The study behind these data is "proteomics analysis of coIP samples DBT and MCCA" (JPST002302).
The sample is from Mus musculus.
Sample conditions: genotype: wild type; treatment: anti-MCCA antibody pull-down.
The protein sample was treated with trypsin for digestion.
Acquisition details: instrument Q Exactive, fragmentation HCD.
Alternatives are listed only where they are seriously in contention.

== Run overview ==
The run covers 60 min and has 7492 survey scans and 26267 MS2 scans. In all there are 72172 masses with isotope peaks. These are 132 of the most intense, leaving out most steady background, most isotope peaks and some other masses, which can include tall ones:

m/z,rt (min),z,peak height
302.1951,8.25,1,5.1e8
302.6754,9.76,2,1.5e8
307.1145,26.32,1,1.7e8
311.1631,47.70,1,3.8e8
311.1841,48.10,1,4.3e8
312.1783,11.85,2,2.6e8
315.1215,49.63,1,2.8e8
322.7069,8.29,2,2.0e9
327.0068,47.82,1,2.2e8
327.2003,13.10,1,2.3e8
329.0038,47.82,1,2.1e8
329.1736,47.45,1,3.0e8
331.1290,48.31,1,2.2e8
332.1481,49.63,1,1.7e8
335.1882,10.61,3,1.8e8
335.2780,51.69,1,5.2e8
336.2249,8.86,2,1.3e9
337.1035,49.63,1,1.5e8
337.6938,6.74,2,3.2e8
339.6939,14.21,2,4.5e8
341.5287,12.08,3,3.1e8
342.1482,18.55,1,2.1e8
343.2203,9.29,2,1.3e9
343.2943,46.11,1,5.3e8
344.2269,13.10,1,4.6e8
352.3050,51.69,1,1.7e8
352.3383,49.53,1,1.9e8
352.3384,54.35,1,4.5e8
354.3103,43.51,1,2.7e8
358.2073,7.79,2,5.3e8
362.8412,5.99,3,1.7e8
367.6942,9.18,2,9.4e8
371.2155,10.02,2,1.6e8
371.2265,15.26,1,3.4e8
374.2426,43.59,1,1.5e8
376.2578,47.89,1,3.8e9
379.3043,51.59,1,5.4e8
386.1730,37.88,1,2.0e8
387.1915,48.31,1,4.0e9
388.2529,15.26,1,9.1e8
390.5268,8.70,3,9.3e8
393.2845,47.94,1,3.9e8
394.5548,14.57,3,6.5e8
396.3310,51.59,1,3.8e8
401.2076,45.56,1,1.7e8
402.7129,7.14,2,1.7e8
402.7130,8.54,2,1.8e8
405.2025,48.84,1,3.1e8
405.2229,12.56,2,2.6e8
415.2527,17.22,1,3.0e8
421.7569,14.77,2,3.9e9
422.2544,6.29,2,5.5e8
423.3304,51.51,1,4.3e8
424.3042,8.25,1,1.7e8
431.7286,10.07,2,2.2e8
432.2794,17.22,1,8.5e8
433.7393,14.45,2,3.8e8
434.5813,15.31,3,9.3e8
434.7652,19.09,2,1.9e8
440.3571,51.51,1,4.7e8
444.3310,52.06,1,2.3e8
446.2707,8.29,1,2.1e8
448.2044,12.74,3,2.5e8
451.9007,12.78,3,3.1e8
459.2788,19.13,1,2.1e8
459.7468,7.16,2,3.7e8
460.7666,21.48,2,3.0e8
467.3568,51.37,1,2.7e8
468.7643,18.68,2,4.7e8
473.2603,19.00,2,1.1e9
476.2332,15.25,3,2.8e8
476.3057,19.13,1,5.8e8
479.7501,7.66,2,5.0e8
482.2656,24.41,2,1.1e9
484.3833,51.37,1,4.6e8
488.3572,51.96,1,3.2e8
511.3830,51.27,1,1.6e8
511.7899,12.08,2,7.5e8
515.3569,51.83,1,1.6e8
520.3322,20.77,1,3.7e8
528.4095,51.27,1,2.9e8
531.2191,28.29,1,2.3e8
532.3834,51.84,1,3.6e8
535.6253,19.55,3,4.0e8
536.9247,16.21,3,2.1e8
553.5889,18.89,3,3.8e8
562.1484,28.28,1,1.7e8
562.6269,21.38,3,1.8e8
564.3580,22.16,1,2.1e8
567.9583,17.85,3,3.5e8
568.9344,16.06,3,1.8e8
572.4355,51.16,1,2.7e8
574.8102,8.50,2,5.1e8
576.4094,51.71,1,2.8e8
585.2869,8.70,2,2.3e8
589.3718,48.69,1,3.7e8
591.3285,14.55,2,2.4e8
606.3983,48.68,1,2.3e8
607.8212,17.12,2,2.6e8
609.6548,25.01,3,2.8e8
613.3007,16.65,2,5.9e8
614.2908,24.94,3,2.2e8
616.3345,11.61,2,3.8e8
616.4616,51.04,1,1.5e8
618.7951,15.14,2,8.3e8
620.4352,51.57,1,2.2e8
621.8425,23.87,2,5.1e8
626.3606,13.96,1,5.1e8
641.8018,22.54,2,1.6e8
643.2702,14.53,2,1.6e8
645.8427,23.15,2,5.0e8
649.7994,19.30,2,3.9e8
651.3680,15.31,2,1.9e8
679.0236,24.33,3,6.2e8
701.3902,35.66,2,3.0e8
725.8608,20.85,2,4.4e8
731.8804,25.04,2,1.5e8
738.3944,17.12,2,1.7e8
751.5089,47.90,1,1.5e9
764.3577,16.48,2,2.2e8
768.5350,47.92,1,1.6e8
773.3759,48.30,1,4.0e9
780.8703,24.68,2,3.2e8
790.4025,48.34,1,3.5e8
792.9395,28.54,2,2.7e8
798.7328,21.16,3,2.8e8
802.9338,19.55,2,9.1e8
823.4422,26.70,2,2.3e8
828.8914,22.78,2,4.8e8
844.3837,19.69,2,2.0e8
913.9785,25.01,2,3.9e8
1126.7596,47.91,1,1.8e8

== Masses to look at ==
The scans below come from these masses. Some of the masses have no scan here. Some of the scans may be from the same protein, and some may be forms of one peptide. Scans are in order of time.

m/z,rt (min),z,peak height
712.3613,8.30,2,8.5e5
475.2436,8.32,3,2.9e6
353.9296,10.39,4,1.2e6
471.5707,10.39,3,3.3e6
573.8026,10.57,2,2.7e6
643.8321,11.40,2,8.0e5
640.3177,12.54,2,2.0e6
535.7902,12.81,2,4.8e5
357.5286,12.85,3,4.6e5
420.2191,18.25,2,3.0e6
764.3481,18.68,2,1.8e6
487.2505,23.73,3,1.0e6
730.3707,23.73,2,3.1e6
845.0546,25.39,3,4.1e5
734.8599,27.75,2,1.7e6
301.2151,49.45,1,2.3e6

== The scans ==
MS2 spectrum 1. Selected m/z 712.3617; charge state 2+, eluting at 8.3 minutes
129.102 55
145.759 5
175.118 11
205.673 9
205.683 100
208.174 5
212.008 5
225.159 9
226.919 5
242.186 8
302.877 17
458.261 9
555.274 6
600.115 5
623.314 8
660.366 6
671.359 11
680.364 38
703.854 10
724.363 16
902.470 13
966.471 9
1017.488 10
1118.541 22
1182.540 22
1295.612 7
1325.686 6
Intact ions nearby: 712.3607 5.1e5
Identified fragments:
m/z 175.118: y1 +R
m/z 623.314: y5
m/z 724.363: y6 +T
m/z 966.471: y8 +NQ
m/z 1182.540: y10 +TD
m/z 1295.612: y11 +L
m/z 242.186: b2 +KL
m/z 458.261: b4 +TD
m/z 660.366: y6-CH4SO
m/z 902.470: y8-CH4SO
m/z 1017.488: y9-CH4SO
m/z 1118.541: y10-CH4SO
m/z 225.159: b2-NH3
m/z 555.274: b5-NH3
m/z 680.364: parent-CH4SO^2
m/z 703.854: parent-NH3^2
Peptide: KLTDNQTSTM(ox)IR
Match confidence: 99%
Protein: Protein argonaute-2 (Ago2, Q8CJG0)

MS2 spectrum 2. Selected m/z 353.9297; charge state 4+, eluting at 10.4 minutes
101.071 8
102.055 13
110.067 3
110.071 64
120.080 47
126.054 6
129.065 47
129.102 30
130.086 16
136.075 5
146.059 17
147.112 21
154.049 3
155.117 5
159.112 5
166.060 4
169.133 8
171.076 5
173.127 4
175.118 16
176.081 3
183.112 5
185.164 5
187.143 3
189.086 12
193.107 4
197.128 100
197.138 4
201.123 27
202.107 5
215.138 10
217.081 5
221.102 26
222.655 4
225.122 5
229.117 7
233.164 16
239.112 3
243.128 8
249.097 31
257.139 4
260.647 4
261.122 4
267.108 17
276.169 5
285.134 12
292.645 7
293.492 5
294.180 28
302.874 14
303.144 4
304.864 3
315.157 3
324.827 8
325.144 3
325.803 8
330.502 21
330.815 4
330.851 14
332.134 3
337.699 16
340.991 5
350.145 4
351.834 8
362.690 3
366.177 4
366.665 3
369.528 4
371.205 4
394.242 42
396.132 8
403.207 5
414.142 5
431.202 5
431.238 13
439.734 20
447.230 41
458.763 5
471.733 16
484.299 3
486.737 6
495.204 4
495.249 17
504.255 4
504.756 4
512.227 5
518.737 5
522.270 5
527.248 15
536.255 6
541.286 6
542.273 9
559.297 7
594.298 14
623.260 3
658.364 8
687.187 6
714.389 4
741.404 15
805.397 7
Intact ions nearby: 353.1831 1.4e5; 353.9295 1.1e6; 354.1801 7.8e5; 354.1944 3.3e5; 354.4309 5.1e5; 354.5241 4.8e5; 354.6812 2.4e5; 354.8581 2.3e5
Identified fragments:
m/z 147.112: y1 +K
m/z 294.180: y2 +F
m/z 431.238: y3 +H
m/z 559.297: y4 +Q
m/z 658.364: y5 +V
m/z 805.397: y6 +M(ox)
m/z 403.207: y6^2
m/z 471.733: y7^2 +H
m/z 536.255: y8^2 +E
m/z 129.102: y1-H2O
m/z 130.086: y1-NH3
m/z 276.169: y2-H2O
m/z 541.286: y4-H2O
m/z 542.273: y4-NH3
m/z 741.404: y6-CH4SO
m/z 371.205: y6-CH4SO^2
m/z 439.734: y7-CH4SO^2
m/z 504.255: y8-CH4SO^2
m/z 527.248: y8-H2O^2
m/z 225.122: b2-H2O
m/z 102.055: a1
m/z 215.138: a2
m/z 366.177: internal VEH
m/z 396.132: internal EHM(ox)-H2O
m/z 414.142: internal EHM(ox)
m/z 512.227: internal HM(ox)VQ
m/z 101.071: immonium Q
m/z 110.071: immonium H
m/z 120.080: immonium F
m/z 504.756: y8-CH4SO^2 M+1
Peptide: EIVEHM(ox)VQHFK
Match confidence: 99%
Protein: Protein argonaute-2 (Ago2, Q8CJG0)

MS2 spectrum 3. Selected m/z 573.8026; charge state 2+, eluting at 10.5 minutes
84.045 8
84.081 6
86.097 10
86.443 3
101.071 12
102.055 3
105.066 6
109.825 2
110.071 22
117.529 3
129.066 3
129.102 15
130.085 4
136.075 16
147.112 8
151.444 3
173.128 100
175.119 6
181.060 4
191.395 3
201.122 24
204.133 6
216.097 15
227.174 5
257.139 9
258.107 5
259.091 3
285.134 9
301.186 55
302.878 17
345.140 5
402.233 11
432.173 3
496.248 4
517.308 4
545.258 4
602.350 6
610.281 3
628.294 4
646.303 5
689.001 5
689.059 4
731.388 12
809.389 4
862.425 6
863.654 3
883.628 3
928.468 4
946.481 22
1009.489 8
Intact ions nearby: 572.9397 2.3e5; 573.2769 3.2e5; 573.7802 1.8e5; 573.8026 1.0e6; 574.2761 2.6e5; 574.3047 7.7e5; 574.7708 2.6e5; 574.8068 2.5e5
Identified fragments:
m/z 147.112: y1 +K
m/z 204.133: y2 +G
m/z 301.186: y3 +P
m/z 402.233: y4 +T
m/z 602.350: y6 +SL
m/z 731.388: y7 +E
m/z 946.481: y9 +SQ
m/z 201.122: b2 +TV
m/z 545.258: b5 +SQE
m/z 129.102: y1-H2O
m/z 130.085: y1-NH3
m/z 928.468: y9-H2O
m/z 173.128: a2
m/z 216.097: internal SQ
m/z 258.107: internal QE
m/z 345.140: internal SQE
m/z 432.173: internal SQES
m/z 84.045: immonium E-H2O
m/z 84.081: immonium K-NH3
m/z 86.097: immonium L/I
m/z 101.071: immonium Q
m/z 102.055: immonium E
Peptide: TVSQESLTPGK
Match confidence: 99%
Protein: Nexilin (Nexn, Q7TPW1)

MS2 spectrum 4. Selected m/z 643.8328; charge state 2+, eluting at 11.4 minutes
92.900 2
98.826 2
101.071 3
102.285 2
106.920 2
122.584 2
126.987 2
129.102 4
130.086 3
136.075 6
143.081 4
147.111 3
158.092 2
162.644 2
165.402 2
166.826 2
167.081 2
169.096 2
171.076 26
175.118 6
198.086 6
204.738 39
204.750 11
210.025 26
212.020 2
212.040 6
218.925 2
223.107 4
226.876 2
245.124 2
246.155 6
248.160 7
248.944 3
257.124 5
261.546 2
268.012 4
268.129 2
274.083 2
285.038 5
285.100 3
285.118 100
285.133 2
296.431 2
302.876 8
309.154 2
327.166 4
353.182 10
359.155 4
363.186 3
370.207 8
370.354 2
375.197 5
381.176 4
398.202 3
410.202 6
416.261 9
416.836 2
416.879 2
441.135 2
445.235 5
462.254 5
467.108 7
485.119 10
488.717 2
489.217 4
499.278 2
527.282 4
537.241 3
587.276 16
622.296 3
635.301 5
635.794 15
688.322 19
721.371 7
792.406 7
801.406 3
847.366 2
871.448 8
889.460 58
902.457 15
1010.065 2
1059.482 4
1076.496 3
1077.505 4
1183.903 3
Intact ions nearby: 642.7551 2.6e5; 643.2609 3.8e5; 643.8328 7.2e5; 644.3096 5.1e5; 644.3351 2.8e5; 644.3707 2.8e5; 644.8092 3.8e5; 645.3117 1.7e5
Identified fragments:
m/z 147.111: y1 +K
m/z 248.160: y2 +T
m/z 363.186: y3 +D
m/z 462.254: y4 +V
m/z 721.371: y7 +GTT
m/z 792.406: y8 +A
m/z 889.460: y9 +P
m/z 445.235: y9^2
m/z 171.076: b2 +(+26)-SG
m/z 285.118: b3 +N
m/z 398.202: b4 +I
m/z 129.102: y1-H2O
m/z 130.086: y1-NH3
m/z 871.448: y9-H2O
m/z 381.176: b4-NH3
m/z 143.081: a2
m/z 257.124: a3
m/z 370.207: a4
m/z 169.096: internal PA
m/z 327.166: internal PAGT
m/z 527.282: internal PAGTTV
Peptide: (+26)-SGNIPAGTTVDTK
Match confidence: 85%
Protein: Protein argonaute-2 (Ago2, Q8CJG0)

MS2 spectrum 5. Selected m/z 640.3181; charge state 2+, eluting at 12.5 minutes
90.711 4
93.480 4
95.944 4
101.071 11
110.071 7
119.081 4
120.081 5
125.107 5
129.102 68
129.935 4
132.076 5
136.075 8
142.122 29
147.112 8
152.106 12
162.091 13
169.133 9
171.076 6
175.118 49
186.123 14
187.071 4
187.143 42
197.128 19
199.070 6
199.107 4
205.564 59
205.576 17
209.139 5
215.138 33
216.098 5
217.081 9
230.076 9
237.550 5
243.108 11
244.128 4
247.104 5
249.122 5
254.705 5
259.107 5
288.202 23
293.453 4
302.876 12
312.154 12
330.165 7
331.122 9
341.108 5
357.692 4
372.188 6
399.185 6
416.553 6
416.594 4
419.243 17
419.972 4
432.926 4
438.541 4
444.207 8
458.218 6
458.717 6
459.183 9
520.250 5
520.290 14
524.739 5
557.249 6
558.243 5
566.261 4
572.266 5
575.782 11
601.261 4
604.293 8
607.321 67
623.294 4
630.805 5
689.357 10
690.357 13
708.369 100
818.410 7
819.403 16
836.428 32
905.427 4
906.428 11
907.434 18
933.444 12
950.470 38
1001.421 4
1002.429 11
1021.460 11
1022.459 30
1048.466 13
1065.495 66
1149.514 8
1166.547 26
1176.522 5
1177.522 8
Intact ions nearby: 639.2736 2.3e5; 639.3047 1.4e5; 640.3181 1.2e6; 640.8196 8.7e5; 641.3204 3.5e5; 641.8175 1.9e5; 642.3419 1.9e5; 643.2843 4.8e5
Identified fragments:
m/z 175.118: y1 +R
m/z 288.202: y2 +I
m/z 419.243: y3 +M
m/z 520.290: y4 +T
m/z 607.321: y5 +S
m/z 708.369: y6 +T
m/z 836.428: y7 +Q
m/z 950.470: y8 +N
m/z 1065.495: y9 +D
m/z 1166.547: y10 +T
m/z 215.138: b2 +LT
m/z 330.165: b3 +D
m/z 444.207: b4 +N
m/z 572.266: b5 +Q
m/z 690.357: y6-H2O
m/z 818.410: y7-H2O
m/z 819.403: y7-NH3
m/z 933.444: y8-NH3
m/z 1048.466: y9-NH3
m/z 524.739: y9-NH3^2
m/z 1149.514: y10-NH3
m/z 197.128: b2-H2O
m/z 312.154: b3-H2O
m/z 187.143: a2
m/z 199.070: internal TD-H2O
m/z 217.081: internal TD
m/z 230.076: internal DN
m/z 243.108: internal NQ
m/z 331.122: internal TDN
m/z 459.183: internal TDNQ
m/z 101.071: immonium Q
Peptide: LTDNQTSTMIR
Match confidence: 99%
Protein: Protein argonaute-2 (Ago2, Q8CJG0)

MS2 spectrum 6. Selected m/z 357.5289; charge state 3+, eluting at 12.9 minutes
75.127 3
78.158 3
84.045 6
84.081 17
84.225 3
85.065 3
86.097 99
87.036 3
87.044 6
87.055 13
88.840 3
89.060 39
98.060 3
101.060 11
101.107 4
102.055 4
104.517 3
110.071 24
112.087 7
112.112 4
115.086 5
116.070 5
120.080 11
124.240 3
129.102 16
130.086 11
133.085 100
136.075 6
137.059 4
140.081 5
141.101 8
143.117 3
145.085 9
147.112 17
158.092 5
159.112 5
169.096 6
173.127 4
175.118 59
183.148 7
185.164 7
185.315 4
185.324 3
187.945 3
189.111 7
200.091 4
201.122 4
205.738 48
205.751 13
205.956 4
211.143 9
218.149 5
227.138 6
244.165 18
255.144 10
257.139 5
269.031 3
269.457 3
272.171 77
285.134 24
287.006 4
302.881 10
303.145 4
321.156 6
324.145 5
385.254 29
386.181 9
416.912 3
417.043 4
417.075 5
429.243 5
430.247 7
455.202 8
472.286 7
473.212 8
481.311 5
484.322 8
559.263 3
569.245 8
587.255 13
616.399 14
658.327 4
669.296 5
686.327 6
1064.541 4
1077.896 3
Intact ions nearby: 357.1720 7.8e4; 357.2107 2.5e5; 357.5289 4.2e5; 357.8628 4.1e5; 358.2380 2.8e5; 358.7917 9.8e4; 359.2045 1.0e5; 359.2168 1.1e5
Identified fragments:
m/z 175.118: y1 +R
m/z 272.171: y2 +P
m/z 385.254: y3 +L
m/z 484.322: y4 +V
m/z 285.134: b2 +HF
m/z 386.181: b3 +T
m/z 473.212: b4 +S
m/z 587.255: b5 +N
m/z 686.327: b6 +V
m/z 158.092: y1-NH3
m/z 255.144: y2-NH3
m/z 455.202: b4-H2O
m/z 569.245: b5-H2O
m/z 669.296: b6-NH3
m/z 257.139: a2
m/z 559.263: a5
m/z 658.327: a6
m/z 183.148: internal LP-CO
m/z 211.143: internal LP
m/z 86.097: immonium L/I
m/z 87.055: immonium N
m/z 110.071: immonium H
m/z 112.087: immonium R-NH3
m/z 120.080: immonium F
Peptide: HFTSNVLPR
Match confidence: 99%
Protein: 1,4-alpha-glucan-branching enzyme (Gbe1, Q9D6Y9)

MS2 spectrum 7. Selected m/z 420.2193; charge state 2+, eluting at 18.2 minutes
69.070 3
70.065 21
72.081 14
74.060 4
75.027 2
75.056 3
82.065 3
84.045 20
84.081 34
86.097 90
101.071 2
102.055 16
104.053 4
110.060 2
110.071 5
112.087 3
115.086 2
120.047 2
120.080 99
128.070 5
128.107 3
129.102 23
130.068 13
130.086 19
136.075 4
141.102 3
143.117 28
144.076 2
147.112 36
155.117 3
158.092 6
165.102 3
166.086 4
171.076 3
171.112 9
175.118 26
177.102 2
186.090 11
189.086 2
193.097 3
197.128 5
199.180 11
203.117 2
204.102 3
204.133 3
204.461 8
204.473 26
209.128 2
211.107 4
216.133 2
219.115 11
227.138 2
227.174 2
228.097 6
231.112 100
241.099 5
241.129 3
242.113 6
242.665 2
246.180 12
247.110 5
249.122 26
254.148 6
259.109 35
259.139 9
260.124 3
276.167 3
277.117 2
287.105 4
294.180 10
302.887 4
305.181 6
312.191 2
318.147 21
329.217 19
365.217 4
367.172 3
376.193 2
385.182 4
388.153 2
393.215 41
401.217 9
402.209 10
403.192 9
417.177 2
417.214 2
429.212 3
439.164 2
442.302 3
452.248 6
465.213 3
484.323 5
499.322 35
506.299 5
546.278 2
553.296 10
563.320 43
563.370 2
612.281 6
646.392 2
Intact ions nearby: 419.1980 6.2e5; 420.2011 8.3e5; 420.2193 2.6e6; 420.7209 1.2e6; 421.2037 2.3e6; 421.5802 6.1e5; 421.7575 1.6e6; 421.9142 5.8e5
Identified fragments:
m/z 147.112: y1 +K
m/z 246.180: y2 +V
m/z 393.215: y3 +M(ox)
m/z 506.299: y4 +I
m/z 563.320: y5 +G
m/z 277.117: b2 +EF
m/z 129.102: y1-H2O
m/z 130.086: y1-NH3
m/z 329.217: y3-CH4SO
m/z 442.302: y4-CH4SO
m/z 499.322: y5-CH4SO
m/z 646.392: y6-CH4SO
m/z 259.109: b2-H2O
m/z 429.212: b4-H2O
m/z 102.055: a1
m/z 249.122: a2
m/z 318.147: internal GIM(ox)
m/z 417.214: internal GIM(ox)V
m/z 465.213: internal FGIM(ox)
m/z 72.081: immonium V
m/z 84.045: immonium E-H2O
m/z 84.081: immonium K-NH3
m/z 86.097: immonium L/I
m/z 104.053: immonium M
m/z 120.080: immonium F
Peptide: EFGIM(ox)VK
Match confidence: 99%
Protein: Protein argonaute-2 (Ago2, Q8CJG0)

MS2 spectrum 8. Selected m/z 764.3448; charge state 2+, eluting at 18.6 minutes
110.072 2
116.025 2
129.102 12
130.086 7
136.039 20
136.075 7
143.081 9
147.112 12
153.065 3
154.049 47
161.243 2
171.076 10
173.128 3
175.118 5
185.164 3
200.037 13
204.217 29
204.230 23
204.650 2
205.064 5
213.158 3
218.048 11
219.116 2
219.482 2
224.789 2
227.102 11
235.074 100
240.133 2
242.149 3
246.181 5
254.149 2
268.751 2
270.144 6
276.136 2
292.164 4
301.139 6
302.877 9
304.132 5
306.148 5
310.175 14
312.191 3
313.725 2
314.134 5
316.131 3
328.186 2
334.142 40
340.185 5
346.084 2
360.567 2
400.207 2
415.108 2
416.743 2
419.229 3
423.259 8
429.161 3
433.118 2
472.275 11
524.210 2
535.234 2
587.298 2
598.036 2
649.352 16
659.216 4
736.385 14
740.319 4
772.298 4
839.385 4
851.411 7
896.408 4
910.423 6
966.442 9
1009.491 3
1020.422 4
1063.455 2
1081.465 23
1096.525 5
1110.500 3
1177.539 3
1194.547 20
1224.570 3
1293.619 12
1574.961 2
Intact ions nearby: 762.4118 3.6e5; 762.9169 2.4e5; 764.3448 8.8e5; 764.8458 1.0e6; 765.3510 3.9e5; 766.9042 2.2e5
Identified fragments:
m/z 147.112: y1 +K
m/z 310.175: y2 +Y
m/z 423.259: y3 +I
m/z 649.352: y5 +PE
m/z 736.385: y6 +S
m/z 851.411: y7 +D
m/z 966.442: y8 +D
m/z 1081.465: y9 +D
m/z 1194.547: y10 +L
m/z 1293.619: y11 +V
m/z 235.074: b2 +SM(ox)
m/z 334.142: b3 +V
m/z 129.102: y1-H2O
m/z 130.086: y1-NH3
m/z 292.164: y2-H2O
m/z 1063.455: y9-H2O
m/z 171.076: b2-CH4SO
m/z 270.144: b3-CH4SO
m/z 316.131: b3-H2O
m/z 306.148: a3
m/z 185.164: internal VL-CO
m/z 213.158: internal VL
m/z 227.102: internal PE
m/z 314.134: internal SPE
m/z 328.186: internal VLD
m/z 340.185: internal PEI
m/z 346.084: internal DDD
m/z 429.161: internal DSPE
m/z 433.118: internal DDDS
m/z 136.075: immonium Y
Peptide: SM(ox)VLDDDSPEIYK
Match confidence: 99%
Protein: Nexilin (Nexn, Q7TPW1)

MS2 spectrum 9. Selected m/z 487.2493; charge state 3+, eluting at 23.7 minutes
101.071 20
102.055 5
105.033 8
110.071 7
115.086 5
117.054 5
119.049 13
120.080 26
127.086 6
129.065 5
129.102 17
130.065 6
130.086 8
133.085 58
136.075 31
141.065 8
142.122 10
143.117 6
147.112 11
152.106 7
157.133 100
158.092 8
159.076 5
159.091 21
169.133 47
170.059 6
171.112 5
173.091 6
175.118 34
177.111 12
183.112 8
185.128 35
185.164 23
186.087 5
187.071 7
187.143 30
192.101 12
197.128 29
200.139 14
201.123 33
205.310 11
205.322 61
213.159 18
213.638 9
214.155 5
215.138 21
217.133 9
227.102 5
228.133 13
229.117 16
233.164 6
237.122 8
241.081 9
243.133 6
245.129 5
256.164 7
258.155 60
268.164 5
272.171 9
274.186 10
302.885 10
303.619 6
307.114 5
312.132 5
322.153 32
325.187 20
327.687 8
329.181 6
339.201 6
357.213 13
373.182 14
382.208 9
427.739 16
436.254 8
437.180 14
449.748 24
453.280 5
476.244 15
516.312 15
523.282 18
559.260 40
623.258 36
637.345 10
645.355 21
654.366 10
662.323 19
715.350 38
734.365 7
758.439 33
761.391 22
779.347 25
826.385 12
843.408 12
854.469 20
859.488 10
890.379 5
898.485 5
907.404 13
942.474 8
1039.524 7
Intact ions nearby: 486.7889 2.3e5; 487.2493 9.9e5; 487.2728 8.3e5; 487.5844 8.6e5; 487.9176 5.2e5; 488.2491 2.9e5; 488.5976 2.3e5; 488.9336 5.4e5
Identified fragments:
m/z 175.118: y1 +R
m/z 322.153: y2 +M(ox)
m/z 437.180: y3 +D
m/z 623.258: y4 +W
m/z 312.132: y4^2
m/z 779.347: y6 +GV
m/z 907.404: y7 +Q
m/z 185.128: b2 +AI
m/z 256.164: b3 +A
m/z 357.213: b4 +T
m/z 158.092: y1-NH3
m/z 258.155: y2-CH4SO
m/z 373.182: y3-CH4SO
m/z 559.260: y4-CH4SO
m/z 303.619: y4-NH3^2
m/z 715.350: y6-CH4SO
m/z 843.408: y7-CH4SO
m/z 890.379: y7-NH3
m/z 942.474: y8-CH4SO
m/z 1039.524: y9-CH4SO
m/z 339.201: b4-H2O
m/z 436.254: b5-H2O
m/z 157.133: a2
m/z 325.187: internal PVQ
m/z 382.208: internal PVQG
m/z 101.071: immonium Q
m/z 159.091: immonium W
Peptide: AIATPVQGVWDM(ox)R
Match confidence: 99%
Protein: Protein argonaute-2 (Ago2, Q8CJG0)

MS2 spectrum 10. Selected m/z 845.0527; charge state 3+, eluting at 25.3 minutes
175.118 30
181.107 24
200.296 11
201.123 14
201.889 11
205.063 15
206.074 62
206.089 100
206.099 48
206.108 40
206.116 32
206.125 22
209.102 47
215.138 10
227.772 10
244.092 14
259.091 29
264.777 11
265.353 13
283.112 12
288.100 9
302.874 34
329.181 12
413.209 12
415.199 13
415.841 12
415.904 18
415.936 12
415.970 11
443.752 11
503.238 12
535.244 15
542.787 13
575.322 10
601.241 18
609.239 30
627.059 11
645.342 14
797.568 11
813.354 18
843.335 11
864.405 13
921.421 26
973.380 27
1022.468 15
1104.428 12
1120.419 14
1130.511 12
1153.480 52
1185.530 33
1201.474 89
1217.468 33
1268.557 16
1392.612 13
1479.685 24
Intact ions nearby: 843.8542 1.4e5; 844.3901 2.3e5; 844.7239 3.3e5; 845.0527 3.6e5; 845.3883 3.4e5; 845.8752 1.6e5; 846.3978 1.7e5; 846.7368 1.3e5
Identified fragments: nothing assigned
Peptide: no confident match

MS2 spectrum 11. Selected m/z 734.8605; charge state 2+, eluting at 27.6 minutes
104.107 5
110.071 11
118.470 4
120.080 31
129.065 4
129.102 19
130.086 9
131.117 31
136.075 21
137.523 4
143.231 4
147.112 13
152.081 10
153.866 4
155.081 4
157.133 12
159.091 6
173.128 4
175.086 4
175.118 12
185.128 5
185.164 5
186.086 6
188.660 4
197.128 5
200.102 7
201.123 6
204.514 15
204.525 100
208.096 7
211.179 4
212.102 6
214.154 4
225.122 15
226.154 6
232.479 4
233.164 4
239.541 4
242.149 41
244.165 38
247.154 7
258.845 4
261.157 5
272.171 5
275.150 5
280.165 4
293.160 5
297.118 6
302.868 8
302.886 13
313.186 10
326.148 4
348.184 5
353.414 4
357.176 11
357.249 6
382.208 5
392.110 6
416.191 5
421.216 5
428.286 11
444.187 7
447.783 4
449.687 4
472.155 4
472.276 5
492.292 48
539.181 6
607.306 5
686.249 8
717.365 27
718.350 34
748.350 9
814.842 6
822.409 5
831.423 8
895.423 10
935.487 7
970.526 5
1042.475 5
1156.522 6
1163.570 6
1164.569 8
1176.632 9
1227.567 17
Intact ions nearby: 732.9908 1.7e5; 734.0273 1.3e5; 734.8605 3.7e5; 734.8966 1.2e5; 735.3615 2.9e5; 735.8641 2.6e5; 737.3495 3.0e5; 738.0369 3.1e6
Identified fragments:
m/z 147.112: y1 +K
m/z 244.165: y2 +P
m/z 357.249: y3 +I
m/z 472.276: y4 +D
m/z 748.350: y6 +EM(ox)
m/z 895.423: y7 +F
m/z 1156.522: y9 +NF
m/z 1227.567: y10 +A
m/z 242.149: b2 +LQ
m/z 313.186: b3 +A
m/z 129.102: y1-H2O
m/z 130.086: y1-NH3
m/z 226.154: y2-H2O
m/z 831.423: y7-CH4SO
m/z 1163.570: y10-CH4SO
m/z 225.122: b2-NH3
m/z 214.154: a2
m/z 392.110: internal EM(ox)D
m/z 539.181: internal FEM(ox)D
m/z 120.080: immonium F
m/z 1164.569: y10-CH4SO M+1
Peptide: LQANFFEM(ox)DIPK
Match confidence: 99%
Protein: Protein argonaute-2 (Ago2, Q8CJG0)

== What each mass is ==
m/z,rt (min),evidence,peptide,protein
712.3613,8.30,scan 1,KLTDNQTSTM(ox)IR,Ago2
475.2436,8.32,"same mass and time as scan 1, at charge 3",KLTDNQTSTM(ox)IR,Ago2
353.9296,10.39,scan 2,EIVEHM(ox)VQHFK,Ago2
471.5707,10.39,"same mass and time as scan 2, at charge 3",EIVEHM(ox)VQHFK,Ago2
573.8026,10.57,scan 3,TVSQESLTPGK,Nexn
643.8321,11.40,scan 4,(+26)-SGNIPAGTTVDTK,Ago2
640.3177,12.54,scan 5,LTDNQTSTMIR,Ago2
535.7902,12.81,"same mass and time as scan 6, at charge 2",HFTSNVLPR,Gbe1
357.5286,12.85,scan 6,HFTSNVLPR,Gbe1
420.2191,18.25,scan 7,EFGIM(ox)VK,Ago2
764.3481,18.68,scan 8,SM(ox)VLDDDSPEIYK,Nexn
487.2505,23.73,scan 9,AIATPVQGVWDM(ox)R,Ago2
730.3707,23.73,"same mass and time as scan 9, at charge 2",AIATPVQGVWDM(ox)R,Ago2
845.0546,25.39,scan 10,unknown,-
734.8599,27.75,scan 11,LQANFFEM(ox)DIPK,Ago2
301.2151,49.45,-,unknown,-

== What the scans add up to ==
- Scans 1, 2, 4, 5, 7, 9 and 11: 7 peptides of Protein argonaute-2 (Ago2, Q8CJG0). These scans cover residues 41-52, 74-84, 356-367, 397-403, 427-439 and 728-740 of its 860 residues.
- Scans 3 and 8: 2 peptides of Nexilin (Nexn, Q7TPW1). These scans cover residues 281-304 of its 607 residues.